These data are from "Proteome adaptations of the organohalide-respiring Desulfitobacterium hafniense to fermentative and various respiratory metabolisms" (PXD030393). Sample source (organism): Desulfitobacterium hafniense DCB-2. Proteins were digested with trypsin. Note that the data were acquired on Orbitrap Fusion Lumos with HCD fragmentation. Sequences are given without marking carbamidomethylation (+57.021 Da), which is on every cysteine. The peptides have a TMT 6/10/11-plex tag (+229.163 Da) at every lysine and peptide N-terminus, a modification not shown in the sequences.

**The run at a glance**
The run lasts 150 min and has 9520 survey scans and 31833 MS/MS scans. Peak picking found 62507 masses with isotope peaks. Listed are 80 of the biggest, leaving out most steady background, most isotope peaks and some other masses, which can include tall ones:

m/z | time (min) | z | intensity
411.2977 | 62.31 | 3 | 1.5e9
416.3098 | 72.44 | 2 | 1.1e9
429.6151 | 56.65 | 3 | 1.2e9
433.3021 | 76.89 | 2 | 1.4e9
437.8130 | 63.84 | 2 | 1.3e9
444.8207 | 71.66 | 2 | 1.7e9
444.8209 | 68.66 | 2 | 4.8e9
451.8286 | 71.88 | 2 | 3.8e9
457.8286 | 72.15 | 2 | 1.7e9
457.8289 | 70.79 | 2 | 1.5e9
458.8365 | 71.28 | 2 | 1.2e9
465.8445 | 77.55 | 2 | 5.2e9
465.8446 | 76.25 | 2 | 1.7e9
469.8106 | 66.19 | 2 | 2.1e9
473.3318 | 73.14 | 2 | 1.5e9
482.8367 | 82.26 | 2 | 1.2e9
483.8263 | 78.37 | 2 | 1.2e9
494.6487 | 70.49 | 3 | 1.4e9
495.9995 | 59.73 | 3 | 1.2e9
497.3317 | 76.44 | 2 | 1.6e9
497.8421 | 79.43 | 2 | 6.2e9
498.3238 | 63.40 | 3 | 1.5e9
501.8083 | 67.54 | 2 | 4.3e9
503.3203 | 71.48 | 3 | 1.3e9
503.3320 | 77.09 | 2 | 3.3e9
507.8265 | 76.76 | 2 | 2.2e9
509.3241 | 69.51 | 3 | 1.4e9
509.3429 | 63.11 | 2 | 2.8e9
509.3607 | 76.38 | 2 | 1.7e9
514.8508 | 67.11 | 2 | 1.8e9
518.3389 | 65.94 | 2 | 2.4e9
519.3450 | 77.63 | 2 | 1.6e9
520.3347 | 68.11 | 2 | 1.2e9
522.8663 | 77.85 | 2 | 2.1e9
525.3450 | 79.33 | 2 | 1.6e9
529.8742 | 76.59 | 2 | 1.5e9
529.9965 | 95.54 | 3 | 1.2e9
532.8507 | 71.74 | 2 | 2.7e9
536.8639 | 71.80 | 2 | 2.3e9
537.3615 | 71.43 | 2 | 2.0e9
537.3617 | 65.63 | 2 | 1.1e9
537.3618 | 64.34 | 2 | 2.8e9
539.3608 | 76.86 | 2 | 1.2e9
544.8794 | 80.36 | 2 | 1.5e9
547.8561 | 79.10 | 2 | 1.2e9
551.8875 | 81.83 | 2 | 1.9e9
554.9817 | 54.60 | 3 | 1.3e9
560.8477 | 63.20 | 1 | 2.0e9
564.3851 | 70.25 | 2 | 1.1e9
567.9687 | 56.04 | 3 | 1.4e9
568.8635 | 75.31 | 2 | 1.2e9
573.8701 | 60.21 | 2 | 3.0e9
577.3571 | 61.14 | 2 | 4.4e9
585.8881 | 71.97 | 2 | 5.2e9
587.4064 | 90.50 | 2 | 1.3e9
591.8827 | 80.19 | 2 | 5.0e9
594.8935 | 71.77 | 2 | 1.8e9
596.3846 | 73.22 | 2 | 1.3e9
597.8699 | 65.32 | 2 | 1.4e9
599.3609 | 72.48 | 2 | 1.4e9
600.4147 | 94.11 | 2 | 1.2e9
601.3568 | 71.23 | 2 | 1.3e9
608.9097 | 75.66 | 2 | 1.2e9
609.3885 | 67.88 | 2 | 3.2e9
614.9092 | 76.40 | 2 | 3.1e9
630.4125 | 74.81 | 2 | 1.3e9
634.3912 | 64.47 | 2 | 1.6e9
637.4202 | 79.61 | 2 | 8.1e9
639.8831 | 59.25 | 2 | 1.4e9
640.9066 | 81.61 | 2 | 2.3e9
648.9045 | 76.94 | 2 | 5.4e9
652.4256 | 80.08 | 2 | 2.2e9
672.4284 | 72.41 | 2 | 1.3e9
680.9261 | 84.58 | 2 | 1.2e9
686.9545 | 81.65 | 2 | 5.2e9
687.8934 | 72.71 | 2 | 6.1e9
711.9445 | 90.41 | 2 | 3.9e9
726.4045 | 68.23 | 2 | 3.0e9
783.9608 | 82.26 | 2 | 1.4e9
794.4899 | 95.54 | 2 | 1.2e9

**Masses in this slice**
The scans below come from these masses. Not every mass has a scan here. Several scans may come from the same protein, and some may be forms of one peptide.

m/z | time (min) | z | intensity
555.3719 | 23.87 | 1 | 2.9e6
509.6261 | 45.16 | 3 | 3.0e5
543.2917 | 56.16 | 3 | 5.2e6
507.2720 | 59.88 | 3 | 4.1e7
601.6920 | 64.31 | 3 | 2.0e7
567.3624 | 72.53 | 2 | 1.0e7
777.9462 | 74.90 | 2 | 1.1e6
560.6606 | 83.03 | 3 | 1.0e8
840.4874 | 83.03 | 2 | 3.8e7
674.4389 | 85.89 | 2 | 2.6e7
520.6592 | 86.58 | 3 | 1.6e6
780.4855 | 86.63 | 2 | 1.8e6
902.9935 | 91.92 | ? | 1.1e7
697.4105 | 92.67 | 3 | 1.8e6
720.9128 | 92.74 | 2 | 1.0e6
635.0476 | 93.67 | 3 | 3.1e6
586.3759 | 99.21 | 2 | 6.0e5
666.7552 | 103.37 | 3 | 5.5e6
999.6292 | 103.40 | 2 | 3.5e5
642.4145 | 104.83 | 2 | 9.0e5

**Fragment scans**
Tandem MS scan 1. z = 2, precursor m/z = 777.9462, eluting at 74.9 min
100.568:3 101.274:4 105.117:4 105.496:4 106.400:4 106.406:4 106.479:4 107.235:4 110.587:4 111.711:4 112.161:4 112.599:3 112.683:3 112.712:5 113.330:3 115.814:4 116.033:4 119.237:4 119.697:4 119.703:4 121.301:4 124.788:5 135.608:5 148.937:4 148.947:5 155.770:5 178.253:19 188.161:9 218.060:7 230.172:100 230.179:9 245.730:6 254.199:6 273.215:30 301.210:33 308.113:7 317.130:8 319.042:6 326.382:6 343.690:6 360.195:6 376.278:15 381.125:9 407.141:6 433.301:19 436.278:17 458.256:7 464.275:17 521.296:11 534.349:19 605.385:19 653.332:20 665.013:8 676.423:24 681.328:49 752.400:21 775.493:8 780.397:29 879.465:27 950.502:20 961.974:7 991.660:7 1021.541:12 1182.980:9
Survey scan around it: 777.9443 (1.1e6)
Fragment matches: y1 +K at 376.28, y2 +G at 433.30, y3 +T at 534.35, y4 +A at 605.39, y5 +A at 676.42, y6 +V at 775.49, b1 +A at 301.21, b2 +Y at 464.28, b3 +G at 521.30, b4 +C at 681.33, b5 +V at 780.40, b6 +V at 879.47, b7 +A at 950.50, b8 +A at 1021.54, a1 at 273.22, a2 at 436.28, a4 at 653.33, a5 at 752.40, internal-GC at 218.06, internal-GCV at 317.13, internal-YGC at 381.13, whole tag at 230.17
Candidates:
  AYGCVVAATGK (confidence 99%)

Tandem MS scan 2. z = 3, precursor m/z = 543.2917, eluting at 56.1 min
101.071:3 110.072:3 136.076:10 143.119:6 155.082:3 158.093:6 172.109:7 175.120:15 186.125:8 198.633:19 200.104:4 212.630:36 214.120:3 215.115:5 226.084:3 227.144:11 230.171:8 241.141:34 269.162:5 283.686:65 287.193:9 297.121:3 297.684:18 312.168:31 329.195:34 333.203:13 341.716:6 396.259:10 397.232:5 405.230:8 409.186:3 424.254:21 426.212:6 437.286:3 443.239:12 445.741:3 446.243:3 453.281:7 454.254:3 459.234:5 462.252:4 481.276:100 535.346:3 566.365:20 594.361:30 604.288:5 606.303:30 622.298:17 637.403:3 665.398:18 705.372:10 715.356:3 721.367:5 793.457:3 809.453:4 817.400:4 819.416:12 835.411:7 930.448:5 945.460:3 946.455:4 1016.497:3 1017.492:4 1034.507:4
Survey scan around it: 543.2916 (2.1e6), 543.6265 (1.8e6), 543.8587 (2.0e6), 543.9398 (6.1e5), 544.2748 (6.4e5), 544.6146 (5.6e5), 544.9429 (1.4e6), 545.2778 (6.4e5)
Fragment matches: -
Candidates: unidentified

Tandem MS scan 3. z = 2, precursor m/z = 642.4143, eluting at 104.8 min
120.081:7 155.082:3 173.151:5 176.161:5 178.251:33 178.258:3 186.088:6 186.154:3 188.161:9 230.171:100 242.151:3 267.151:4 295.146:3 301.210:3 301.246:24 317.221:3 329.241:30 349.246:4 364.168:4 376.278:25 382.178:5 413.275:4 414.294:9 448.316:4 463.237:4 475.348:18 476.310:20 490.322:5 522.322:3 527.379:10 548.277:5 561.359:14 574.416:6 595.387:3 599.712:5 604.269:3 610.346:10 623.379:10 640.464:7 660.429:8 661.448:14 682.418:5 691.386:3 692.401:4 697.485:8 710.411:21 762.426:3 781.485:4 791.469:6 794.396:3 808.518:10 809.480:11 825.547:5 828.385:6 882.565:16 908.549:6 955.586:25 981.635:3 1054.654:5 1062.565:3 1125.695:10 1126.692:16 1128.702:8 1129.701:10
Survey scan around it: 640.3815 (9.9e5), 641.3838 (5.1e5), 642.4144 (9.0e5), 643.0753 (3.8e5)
Fragment matches: y1 +K at 376.28, y2 +V at 475.35, y3 +V at 574.42, y4 +S at 661.45, y5 +F at 808.52, y6 +F at 955.59, b1 +V at 329.24, b2 +F at 476.31, b3 +F at 623.38, b4 +S at 710.41, b5 +V at 809.48, b6 +V at 908.55, b4-H2O at 692.40, b5-H2O at 791.47, a1 at 301.25, a2 at 448.32, a3 at 595.39, a4 at 682.42, a5 at 781.49, internal-FFS-H2O at 364.17, internal-FFS at 382.18, immonium F at 120.08, whole tag at 230.17
Candidates:
  VFFSVVK (confidence 99%)

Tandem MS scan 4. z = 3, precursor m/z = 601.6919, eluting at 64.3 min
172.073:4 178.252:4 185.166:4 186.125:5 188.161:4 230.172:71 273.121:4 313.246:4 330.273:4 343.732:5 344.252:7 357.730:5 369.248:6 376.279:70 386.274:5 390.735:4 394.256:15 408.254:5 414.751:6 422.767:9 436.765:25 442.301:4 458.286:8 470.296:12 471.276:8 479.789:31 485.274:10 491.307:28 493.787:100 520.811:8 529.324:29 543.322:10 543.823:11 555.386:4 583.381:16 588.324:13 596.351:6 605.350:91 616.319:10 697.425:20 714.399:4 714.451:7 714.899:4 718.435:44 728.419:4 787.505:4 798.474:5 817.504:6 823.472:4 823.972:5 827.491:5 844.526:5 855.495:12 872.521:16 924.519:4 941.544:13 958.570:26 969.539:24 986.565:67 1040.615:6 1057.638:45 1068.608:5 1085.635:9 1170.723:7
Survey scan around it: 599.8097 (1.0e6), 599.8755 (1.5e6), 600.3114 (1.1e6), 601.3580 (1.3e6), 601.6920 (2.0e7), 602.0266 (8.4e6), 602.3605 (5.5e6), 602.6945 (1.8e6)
Fragment matches: y1 +K at 376.28, y2 +D at 491.31, y3 +N at 605.35, y4 +I at 718.44, y5 +V at 817.50, b1 +R at 386.27, b4 +TLN at 714.45, b4++ at 357.73, b5++ +T at 408.25, b6 +G at 872.52, b6++ at 436.77, b7 +N at 986.57, b7++ at 493.79, b8 +V at 1085.64, b8++ at 543.32, b11++ +IND at 714.40, y3-NH3 at 588.32, b2-NH3 at 470.30, b3-NH3 at 583.38, b4-NH3 at 697.43, b5-NH3 at 798.47, b6-NH3 at 855.50, b7-NH3 at 969.54, b7-NH3++ at 485.27, b8-NH3 at 1068.61, a6 at 844.53, a7 at 958.57, a8 at 1057.64, internal-GN at 172.07, internal-NTG at 273.12, whole tag at 230.17, b8++ isotope at 543.82, b11++ isotope at 714.90
Candidates:
  RTLNTGNVINDK (confidence 99%)

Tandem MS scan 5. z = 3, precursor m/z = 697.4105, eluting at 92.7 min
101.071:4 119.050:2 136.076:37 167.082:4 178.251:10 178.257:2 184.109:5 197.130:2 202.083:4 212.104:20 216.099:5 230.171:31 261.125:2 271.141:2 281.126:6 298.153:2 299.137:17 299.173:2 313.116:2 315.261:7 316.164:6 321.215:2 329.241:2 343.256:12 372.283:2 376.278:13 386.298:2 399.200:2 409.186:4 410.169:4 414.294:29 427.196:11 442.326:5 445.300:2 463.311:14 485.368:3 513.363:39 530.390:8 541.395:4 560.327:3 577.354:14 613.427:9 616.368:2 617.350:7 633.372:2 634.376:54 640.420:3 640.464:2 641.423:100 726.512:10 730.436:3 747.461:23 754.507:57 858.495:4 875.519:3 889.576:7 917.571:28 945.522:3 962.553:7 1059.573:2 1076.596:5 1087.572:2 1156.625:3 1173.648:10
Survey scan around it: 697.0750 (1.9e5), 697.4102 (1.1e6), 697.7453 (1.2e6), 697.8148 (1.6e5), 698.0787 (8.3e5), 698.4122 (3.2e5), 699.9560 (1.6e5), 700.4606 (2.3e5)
Fragment matches: y1 +K at 376.28, y2 +S at 463.31, y3 +N at 577.35, y4 +G at 634.38, y5 +L at 747.46, y6 +Q at 875.52, y7 +S at 962.55, y8 +N at 1076.60, y9 +P at 1173.65, b1 +I at 343.26, b2 +A at 414.29, b3 +V at 513.36, b4 +Q at 641.42, b5 +I at 754.51, b6 +Y at 917.57, y2-H2O at 445.30, y3-NH3 at 560.33, y4-H2O at 616.37, y4-NH3 at 617.35, y5-NH3 at 730.44, y6-NH3 at 858.50, y7-NH3 at 945.52, y8-NH3 at 1059.57, y9-NH3 at 1156.63, a1 at 315.26, a2 at 386.30, a3 at 485.37, a4 at 613.43, a5 at 726.51, a6 at 889.58, internal-PN-CO at 184.11, internal-NS at 202.08, internal-PN at 212.10, internal-SQ at 216.10, internal-YP at 261.13, internal-PNS-H2O at 281.13, internal-PNS at 299.14, internal-AVQ at 299.17, internal-PNSQ at 427.20, immonium Q at 101.07, immonium Y at 136.08, whole tag at 230.17
Candidates:
  IAVQIYPNSQLGNSK (confidence 99%)

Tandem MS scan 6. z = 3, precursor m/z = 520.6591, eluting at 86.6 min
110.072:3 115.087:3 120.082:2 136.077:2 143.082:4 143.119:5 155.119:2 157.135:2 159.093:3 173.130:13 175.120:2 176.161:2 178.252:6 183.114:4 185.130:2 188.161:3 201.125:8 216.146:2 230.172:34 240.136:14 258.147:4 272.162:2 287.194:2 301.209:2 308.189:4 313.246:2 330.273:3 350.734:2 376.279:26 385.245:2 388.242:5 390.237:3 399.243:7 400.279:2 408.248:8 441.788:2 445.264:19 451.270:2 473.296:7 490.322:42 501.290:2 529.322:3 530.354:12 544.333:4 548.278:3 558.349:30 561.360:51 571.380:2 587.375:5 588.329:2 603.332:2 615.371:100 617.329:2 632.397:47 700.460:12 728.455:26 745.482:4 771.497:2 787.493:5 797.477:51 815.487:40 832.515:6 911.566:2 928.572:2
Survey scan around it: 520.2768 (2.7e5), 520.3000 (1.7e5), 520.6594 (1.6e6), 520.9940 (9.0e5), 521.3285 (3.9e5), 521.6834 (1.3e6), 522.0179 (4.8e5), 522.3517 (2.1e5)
Fragment matches: y1 +K at 376.28, y2 +N at 490.32, y3 +A at 561.36, y4 +A at 632.40, y5 +I at 745.48, y6 +S at 832.52, b1 +G at 287.19, b2 +T at 388.24, b3 +G at 445.26, b4 +L at 558.35, b5 +G at 615.37, b6 +I at 728.46, b7 +S at 815.49, b8 +I at 928.57, y3-NH3 at 544.33, y4-NH3++ at 308.19, y6-NH3++ at 408.25, b7-H2O at 797.48, a4 at 530.35, a5 at 587.38, a6 at 700.46, a7 at 787.49, internal-AA-CO at 115.09, internal-AA at 143.08, internal-IA-CO at 157.14, internal-IS-CO at 173.13, internal-IS-H2O at 183.11, internal-IA at 185.13, internal-IS at 201.13, internal-GIS-H2O at 240.14, internal-GIS at 258.15, internal-TGL at 272.16, internal-ISIA at 385.25, whole tag at 230.17
Candidates:
  GTGLGISIAANK (confidence 99%)

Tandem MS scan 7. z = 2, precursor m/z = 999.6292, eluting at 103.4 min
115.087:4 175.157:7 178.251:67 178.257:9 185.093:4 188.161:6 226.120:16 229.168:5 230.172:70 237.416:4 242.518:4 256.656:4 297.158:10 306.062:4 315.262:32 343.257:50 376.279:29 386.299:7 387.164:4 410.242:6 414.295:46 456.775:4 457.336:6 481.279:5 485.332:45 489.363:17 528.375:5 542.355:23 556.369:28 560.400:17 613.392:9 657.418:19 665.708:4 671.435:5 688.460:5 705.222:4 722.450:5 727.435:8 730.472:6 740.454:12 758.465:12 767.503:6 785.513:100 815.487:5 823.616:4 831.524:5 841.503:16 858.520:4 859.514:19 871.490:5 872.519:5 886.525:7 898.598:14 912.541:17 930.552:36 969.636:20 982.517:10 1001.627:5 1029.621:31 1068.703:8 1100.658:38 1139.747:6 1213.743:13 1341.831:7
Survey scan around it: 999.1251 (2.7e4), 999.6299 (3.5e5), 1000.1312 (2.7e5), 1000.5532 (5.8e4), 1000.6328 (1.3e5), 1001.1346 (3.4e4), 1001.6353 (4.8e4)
Fragment matches: y1 +K at 376.28, y2 +L at 489.36, y3 +A at 560.40, y4 +Q at 688.46, y5 +P at 785.51, y6 +L at 898.60, y7 +A at 969.64, y8 +V at 1068.70, y9 +A at 1139.75, y11 +TT at 1341.83, b1 +L at 343.26, b2 +A at 414.30, b3 +A at 485.33, b4 +A at 556.37, b5 +T at 657.42, b6 +T at 758.47, b7 +T at 859.51, b8 +A at 930.55, b9 +V at 1029.62, b10 +A at 1100.66, b11 +L at 1213.74, y4-NH3 at 671.44, b6-H2O at 740.45, b7-H2O at 841.50, b8-H2O at 912.54, a1 at 315.26, a2 at 386.30, a3 at 457.34, a4 at 528.38, a6 at 730.47, a7 at 831.52, a9 at 1001.63, internal-PQ at 226.12, internal-PQA at 297.16, internal-ALPQ at 410.24, whole tag at 230.17
Candidates:
  LAAATTTAVALPQALK (confidence 99%)

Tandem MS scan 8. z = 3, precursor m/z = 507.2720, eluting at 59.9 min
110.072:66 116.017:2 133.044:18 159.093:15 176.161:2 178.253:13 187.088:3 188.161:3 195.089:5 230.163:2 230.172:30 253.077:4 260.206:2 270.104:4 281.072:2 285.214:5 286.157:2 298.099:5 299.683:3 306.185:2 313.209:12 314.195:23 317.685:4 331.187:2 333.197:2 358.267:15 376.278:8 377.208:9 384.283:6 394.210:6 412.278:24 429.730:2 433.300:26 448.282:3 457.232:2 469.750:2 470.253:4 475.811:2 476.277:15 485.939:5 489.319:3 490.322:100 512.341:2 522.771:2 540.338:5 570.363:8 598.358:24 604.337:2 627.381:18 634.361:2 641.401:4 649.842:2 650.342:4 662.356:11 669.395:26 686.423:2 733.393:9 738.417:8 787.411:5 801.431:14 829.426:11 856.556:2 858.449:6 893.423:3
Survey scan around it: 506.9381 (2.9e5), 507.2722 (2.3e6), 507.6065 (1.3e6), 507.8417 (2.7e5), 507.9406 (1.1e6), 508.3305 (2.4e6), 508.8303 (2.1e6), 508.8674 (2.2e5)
Fragment matches: y1 +K at 376.28, y2 +G at 433.30, y3 +G at 490.32, y4 +H at 627.38, y4++ at 314.20, y5 +C at 787.41, y5++ at 394.21, y6 +A at 858.45, y6++ at 429.73, y7++ +W at 522.77, b1 +M(+15.99) at 377.21, b2 +V at 476.28, b3 +W at 662.36, b4 +A at 733.39, b5 +C at 893.42, y1-H2O at 358.27, b2-CH4SO at 412.28, b3-CH4SO at 598.36, b4-CH4SO at 669.40, b5-CH4SO at 829.43, a2 at 448.28, a3 at 634.36, precursor-CH4SO+++ at 485.94, internal-HG at 195.09, internal-CH-CO at 270.10, internal-VW at 286.16, internal-CH at 298.10, immonium H at 110.07, immonium C(cam) at 133.04, immonium W at 159.09, whole tag at 230.17
Candidates:
  M(+15.99)VWACHGGK (confidence 99%)

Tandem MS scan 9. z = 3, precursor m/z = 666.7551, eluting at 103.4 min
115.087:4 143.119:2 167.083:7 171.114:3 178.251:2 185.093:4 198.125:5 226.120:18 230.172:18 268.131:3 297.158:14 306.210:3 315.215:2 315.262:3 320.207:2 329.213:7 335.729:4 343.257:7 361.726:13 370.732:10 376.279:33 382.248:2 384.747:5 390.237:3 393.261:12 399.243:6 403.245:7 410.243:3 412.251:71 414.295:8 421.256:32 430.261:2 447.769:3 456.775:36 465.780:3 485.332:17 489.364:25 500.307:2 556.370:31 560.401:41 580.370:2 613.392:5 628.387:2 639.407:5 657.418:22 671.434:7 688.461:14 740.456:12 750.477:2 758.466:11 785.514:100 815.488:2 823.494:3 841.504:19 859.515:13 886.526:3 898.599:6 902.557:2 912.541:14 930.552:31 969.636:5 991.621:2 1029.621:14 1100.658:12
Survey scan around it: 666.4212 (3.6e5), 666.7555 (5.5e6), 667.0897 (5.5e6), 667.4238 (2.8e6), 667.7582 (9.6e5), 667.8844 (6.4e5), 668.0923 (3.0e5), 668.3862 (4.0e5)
Same neutral mass as scan 7, in a different charge state and at about the same time. Recurring here: scan 7's b10, y1, y2, y3, y4, y5, y6 and y7.
Fragment matches: y1 +K at 376.28, y2 +L at 489.36, y3 +A at 560.40, y4 +Q at 688.46, y5 +P at 785.51, y5++ at 393.26, y6 +L at 898.60, y7 +A at 969.64, b1 +L at 343.26, b2 +A at 414.30, b3 +A at 485.33, b4 +A at 556.37, b5 +T at 657.42, b6 +T at 758.47, b7 +T at 859.52, b8 +A at 930.55, b9 +V at 1029.62, b10 +A at 1100.66, y4-NH3 at 671.43, y5-NH3++ at 384.75, b5-H2O at 639.41, b6-H2O at 740.46, b7-H2O at 841.50, b8-H2O at 912.54, a1 at 315.26, a8 at 902.56, internal-AV-CO at 143.12, internal-AV at 171.11, internal-PQ-CO at 198.13, internal-PQ at 226.12, internal-PQA at 297.16, internal-ALPQ at 410.24, whole tag at 230.17
Candidates:
  LAAATTTAVALPQALK (confidence 99%)

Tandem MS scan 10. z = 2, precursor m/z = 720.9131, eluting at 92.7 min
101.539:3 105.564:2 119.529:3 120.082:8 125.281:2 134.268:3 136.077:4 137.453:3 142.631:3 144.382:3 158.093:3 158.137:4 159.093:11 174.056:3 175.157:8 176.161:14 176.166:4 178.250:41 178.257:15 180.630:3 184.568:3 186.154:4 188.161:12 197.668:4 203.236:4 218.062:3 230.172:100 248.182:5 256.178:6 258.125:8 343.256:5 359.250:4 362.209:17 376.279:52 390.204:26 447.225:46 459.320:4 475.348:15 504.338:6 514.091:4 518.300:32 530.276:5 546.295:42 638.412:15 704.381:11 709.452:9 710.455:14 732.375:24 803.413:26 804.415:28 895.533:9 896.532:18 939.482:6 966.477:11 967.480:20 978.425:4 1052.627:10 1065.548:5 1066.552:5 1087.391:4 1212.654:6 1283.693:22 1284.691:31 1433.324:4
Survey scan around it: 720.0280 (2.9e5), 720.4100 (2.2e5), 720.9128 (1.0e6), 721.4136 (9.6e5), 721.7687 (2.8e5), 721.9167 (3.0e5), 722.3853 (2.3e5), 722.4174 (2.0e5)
Fragment matches: y1 +K at 376.28, y2 +V at 475.35, y3 +Y at 638.41, y4 +A at 709.45, y5 +W at 895.53, b1 +C at 390.20, b2 +G at 447.23, b3 +V at 546.30, b4 +W at 732.38, b5 +A at 803.41, b6 +Y at 966.48, b7 +V at 1065.55, y1-NH3 at 359.25, a1 at 362.21, a3 at 518.30, a4 at 704.38, internal-WA at 258.13, immonium Y at 136.08, immonium W at 159.09, whole tag at 230.17, b7 isotope at 1066.55
Candidates:
  CGVWAYVK (confidence 99%)

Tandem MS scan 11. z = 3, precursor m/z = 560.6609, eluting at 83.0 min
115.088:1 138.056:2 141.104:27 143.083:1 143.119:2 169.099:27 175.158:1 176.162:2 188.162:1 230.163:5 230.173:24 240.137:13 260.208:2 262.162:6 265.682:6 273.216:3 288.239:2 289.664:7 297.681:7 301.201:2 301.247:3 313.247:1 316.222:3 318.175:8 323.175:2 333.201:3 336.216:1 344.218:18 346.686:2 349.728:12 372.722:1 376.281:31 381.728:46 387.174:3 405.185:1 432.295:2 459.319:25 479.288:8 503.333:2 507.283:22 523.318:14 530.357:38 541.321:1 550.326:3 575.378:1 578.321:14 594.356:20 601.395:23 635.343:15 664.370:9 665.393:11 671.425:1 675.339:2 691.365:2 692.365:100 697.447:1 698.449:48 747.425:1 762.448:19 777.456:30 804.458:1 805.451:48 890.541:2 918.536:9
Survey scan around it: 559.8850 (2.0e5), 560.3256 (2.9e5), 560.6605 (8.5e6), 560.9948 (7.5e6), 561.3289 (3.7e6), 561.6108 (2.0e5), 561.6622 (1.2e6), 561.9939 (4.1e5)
Fragment matches: y1 +K at 376.28, y2 +M(+15.99) at 523.32, y2++ at 262.16, y3 +A at 594.36, y3++ at 297.68, y4 +A at 665.39, y4++ at 333.20, y5 +P at 762.45, y5++ at 381.73, b1 +N at 344.22, b2 +Y at 507.28, b3 +A at 578.32, b4 +G at 635.34, b5 +G at 692.37, b6 +I at 805.45, b7 +I at 918.54, y2-CH4SO at 459.32, y2-CH4SO++ at 230.16, y3-CH4SO at 530.36, y3-CH4SO++ at 265.68, y4-CH4SO at 601.40, y4-CH4SO++ at 301.20, y5-CH4SO at 698.45, y5-CH4SO++ at 349.73, b5-NH3 at 675.34, a1 at 316.22, a2 at 479.29, a3 at 550.33, a5 at 664.37, a6 at 777.46, a7 at 890.54, internal-AA-CO at 115.09, internal-PA-CO at 141.10, internal-AA at 143.08, internal-PA at 169.10, internal-PAA at 240.14, internal-PAAM(+15.99) at 387.17, whole tag at 230.17
Candidates:
  NYAGGIIPAAM(+15.99)K (confidence 99%)

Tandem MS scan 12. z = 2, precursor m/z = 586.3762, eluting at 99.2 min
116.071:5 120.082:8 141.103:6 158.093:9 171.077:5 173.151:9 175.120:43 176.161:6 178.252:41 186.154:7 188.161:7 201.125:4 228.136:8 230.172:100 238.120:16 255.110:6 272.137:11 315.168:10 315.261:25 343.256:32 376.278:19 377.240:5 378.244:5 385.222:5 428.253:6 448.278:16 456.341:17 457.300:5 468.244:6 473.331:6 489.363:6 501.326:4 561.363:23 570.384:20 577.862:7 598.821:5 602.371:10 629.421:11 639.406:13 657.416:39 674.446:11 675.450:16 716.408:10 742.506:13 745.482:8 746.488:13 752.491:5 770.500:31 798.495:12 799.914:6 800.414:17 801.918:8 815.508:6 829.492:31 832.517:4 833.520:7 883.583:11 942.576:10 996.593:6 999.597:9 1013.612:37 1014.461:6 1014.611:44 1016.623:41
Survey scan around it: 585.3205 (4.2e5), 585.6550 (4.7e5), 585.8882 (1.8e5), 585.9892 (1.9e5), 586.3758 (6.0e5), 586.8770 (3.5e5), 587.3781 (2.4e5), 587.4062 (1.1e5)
Fragment matches: y1 +R at 175.12, y5 at 602.37, y6 +N at 716.41, y7 +L at 829.49, b1 +I at 343.26, b2 +L at 456.34, b3 +N at 570.38, b4 +S at 657.42, b5 +L at 770.50, b6 +L at 883.58, y1-NH3 at 158.09, y2-NH3 at 272.14, y3-NH3 at 385.22, b4-H2O at 639.41, b5-H2O at 752.49, a1 at 315.26, a4 at 629.42, a5 at 742.51, precursor-NH3++ at 577.86, internal-LNS at 315.17, internal-LNSL at 428.25, whole tag at 230.17
Candidates:
  ILNSLLNR (confidence 99%)

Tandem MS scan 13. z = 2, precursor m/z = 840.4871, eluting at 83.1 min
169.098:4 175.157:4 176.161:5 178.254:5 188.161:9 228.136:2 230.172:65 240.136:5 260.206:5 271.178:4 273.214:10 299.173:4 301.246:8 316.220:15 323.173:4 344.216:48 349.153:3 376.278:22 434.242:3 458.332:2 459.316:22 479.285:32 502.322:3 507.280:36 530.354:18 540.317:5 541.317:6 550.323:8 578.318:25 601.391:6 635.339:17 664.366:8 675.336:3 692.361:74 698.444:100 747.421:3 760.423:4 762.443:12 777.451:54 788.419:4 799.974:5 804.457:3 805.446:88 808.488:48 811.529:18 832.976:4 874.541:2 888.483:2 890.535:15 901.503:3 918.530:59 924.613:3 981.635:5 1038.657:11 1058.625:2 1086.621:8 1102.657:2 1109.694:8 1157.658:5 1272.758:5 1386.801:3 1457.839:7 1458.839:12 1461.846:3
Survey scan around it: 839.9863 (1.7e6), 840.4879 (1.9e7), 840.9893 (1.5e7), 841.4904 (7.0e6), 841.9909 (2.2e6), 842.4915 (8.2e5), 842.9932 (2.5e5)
Same neutral mass as scan 11, at another charge and at about the same time. Recurring here: that scan's b2, b3, b4, b5, b6, b7, y1 and y5.
Fragment matches: y1 +K at 376.28, y5 at 762.44, y9 at 1102.66, b1 +N at 344.22, b2 +Y at 507.28, b3 +A at 578.32, b4 +G at 635.34, b5 +G at 692.36, b6 +I at 805.45, b7 +I at 918.53, b9 +PA at 1086.62, b10 +A at 1157.66, y2-CH4SO at 459.32, y3-CH4SO at 530.35, y4-CH4SO at 601.39, y5-CH4SO at 698.44, y6-CH4SO at 811.53, y7-CH4SO at 924.61, y8-CH4SO at 981.64, y9-CH4SO at 1038.66, y10-CH4SO at 1109.69, y11-CH4SO at 1272.76, b5-NH3 at 675.34, b6-NH3 at 788.42, b7-NH3 at 901.50, a1 at 316.22, a2 at 479.29, a3 at 550.32, a5 at 664.37, a6 at 777.45, a7 at 890.54, a9 at 1058.63, precursor-CH4SO++ at 808.49, internal-PA at 169.10, internal-GGI at 228.14, internal-PAA at 240.14, internal-AGGI at 299.17, internal-YAGG at 349.15, whole tag at 230.17
Candidates:
  NYAGGIIPAAM(+15.99)K (confidence 99%)

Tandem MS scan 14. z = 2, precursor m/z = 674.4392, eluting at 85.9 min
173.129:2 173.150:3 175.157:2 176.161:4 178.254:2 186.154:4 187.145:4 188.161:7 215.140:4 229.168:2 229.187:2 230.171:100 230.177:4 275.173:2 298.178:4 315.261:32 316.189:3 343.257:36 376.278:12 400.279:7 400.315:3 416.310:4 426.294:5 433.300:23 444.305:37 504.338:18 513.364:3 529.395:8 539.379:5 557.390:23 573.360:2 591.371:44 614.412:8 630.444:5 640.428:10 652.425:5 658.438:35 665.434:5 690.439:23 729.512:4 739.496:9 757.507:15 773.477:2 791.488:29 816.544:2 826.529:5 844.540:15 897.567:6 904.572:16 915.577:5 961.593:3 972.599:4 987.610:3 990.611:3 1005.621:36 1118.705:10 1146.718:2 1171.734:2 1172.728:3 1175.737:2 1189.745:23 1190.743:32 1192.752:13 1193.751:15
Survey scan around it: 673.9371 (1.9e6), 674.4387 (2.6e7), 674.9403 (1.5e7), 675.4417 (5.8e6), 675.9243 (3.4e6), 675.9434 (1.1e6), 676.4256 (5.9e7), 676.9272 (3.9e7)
Fragment matches: y1 +K at 376.28, y2 +G at 433.30, y3 +A at 504.34, y4 +S at 591.37, y5 +V at 690.44, y6 +T at 791.49, y7 +L at 904.57, y8 +T at 1005.62, b1 +I at 343.26, b2 +T at 444.31, b3 +L at 557.39, b4 +T at 658.44, b5 +V at 757.51, b6 +S at 844.54, b7 +A at 915.58, b8 +G at 972.60, y4-H2O at 573.36, y6-H2O at 773.48, y8-H2O at 987.61, b2-H2O at 426.29, b3-H2O at 539.38, b4-H2O at 640.43, b5-H2O at 739.50, b6-H2O at 826.53, b7-H2O at 897.57, a1 at 315.26, a2 at 416.31, a3 at 529.40, a4 at 630.44, a5 at 729.51, a6 at 816.54, precursor-H2O++ at 665.43, internal-TL-CO at 187.15, internal-TL at 215.14, internal-TLT-H2O at 298.18, internal-TLT at 316.19, whole tag at 230.17
Candidates:
  ITLTVSAGK (confidence 99%)

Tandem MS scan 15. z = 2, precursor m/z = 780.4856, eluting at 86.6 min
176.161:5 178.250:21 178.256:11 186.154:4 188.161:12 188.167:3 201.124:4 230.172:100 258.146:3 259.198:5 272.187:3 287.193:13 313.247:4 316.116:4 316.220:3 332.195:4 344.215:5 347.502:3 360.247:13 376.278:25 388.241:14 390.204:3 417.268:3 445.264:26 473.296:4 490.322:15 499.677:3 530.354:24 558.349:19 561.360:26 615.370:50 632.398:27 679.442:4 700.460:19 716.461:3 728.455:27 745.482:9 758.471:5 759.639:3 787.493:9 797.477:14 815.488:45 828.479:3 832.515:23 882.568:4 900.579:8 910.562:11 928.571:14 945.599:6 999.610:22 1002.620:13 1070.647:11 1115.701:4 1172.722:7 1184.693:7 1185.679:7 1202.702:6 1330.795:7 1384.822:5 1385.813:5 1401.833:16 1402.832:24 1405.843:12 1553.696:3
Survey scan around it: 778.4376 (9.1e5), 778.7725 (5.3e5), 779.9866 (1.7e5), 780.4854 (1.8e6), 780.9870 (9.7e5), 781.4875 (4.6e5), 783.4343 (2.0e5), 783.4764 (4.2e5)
Same neutral mass as scan 6, in a different charge state and at about the same time. The peaks in common include scan 6's b7, b8, y1, y2, y3, y4, y5 and y6.
Fragment matches: y1 +K at 376.28, y2 +N at 490.32, y3 +A at 561.36, y4 +A at 632.40, y5 +I at 745.48, y6 +S at 832.52, y7 +I at 945.60, y8 +G at 1002.62, y9 +L at 1115.70, y10 +G at 1172.72, b1 +G at 287.19, b2 +T at 388.24, b3 +G at 445.26, b4 +L at 558.35, b5 +G at 615.37, b6 +I at 728.46, b7 +S at 815.49, b8 +I at 928.57, b9 +A at 999.61, b10 +A at 1070.65, b11 +N at 1184.69, b7-H2O at 797.48, b8-H2O at 910.56, a1 at 259.20, a2 at 360.25, a3 at 417.27, a4 at 530.35, a6 at 700.46, a7 at 787.49, a8 at 900.58, internal-IS at 201.12, internal-GIS at 258.15, whole tag at 230.17
Candidates:
  GTGLGISIAANK (confidence 99%)

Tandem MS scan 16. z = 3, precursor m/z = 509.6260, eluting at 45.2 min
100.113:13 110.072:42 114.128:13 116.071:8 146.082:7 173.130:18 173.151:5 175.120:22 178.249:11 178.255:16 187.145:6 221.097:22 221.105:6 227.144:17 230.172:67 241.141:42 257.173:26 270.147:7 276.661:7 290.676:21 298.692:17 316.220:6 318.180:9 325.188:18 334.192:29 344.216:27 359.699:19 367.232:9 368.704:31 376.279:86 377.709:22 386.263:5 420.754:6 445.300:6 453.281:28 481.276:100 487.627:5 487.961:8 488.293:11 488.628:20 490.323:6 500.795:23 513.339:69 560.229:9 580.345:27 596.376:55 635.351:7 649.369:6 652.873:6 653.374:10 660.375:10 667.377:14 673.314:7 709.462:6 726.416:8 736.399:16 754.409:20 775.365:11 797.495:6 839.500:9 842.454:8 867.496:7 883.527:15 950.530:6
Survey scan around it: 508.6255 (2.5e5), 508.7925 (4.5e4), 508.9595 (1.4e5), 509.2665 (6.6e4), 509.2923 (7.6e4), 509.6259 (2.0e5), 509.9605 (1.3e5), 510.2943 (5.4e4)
Fragment matches: y1 +K at 376.28, y2 +H at 513.34, y2++ at 257.17, y3 +M(+15.99) at 660.38, b1 +N at 344.22, b2 +H at 481.28, b2++ at 241.14, b3 +V at 580.35, b3++ at 290.68, b4 +S at 667.38, b4++ at 334.19, b5 +S at 754.41, b5++ at 377.71, b6 +I at 867.50, y3-CH4SO at 596.38, y4-CH4SO at 709.46, y6-CH4SO at 883.53, b4-H2O at 649.37, b4-H2O++ at 325.19, b5-H2O at 736.40, b5-H2O++ at 368.70, b7-CH4SO at 950.53, a1 at 316.22, a2 at 453.28, a5 at 726.42, a6 at 839.50, precursor-CH4SO+++ at 488.29, immonium H at 110.07, whole tag at 230.17
Candidates:
  NHVSSIM(+15.99)HK (confidence 99%)

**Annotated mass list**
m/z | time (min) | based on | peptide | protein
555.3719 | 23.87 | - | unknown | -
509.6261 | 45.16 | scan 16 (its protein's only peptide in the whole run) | NHVSSIM(+15.99)HK | Stage 0 sporulation protein A homolog (B8FPK7) (rests on one peptide)
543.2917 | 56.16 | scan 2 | unknown | -
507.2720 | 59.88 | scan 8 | M(+15.99)VWACHGGK | Formate dehydrogenase (B8FP36)
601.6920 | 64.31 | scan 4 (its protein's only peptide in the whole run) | RTLNTGNVINDK | Cupin 2 conserved barrel domain protein (B8FXS9) (rests on one peptide)
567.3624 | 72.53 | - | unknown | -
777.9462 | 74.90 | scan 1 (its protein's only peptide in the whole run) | AYGCVVAATGK | thiM (rests on one peptide)
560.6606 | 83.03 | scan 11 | NYAGGIIPAAM(+15.99)K | Formate dehydrogenase (B8FP36)
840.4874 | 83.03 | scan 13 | NYAGGIIPAAM(+15.99)K | Formate dehydrogenase (B8FP36)
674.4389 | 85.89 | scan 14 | ITLTVSAGK | non-specific serine/threonine protein kinase (B8FS72)
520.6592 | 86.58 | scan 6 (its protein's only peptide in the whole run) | GTGLGISIAANK | Sugar-phosphate isomerase, RpiB/LacA/LacB family (B8FZ71) (rests on one peptide)
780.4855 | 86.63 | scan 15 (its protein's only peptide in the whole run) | GTGLGISIAANK | Sugar-phosphate isomerase, RpiB/LacA/LacB family (B8FZ71) (rests on one peptide)
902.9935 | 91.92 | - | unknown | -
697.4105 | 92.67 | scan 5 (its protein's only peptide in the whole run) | IAVQIYPNSQLGNSK | TRAP dicarboxylate transporter-DctP subunit (B8FQE9) (rests on one peptide)
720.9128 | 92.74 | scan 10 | CGVWAYVK | Formate dehydrogenase (B8FP36)
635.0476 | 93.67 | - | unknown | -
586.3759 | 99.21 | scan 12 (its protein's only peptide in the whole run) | ILNSLLNR | Rubredoxin-type Fe(Cys)4 protein (B8FSQ6) (rests on one peptide)
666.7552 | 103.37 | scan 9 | LAAATTTAVALPQALK | Formate dehydrogenase (B8FP36)
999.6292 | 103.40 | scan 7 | LAAATTTAVALPQALK | Formate dehydrogenase (B8FP36)
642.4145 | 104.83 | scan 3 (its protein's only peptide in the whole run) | VFFSVVK | Probable membrane transporter protein (B8G021) (rests on one peptide)

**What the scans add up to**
- Scans 7, 8, 9, 10, 11 and 13: 4 peptides of Formate dehydrogenase (Dhaf_1509, B8FP36). These scans cover residues 12-27, 56-63, 141-149 and 204-215 of its 732 residues.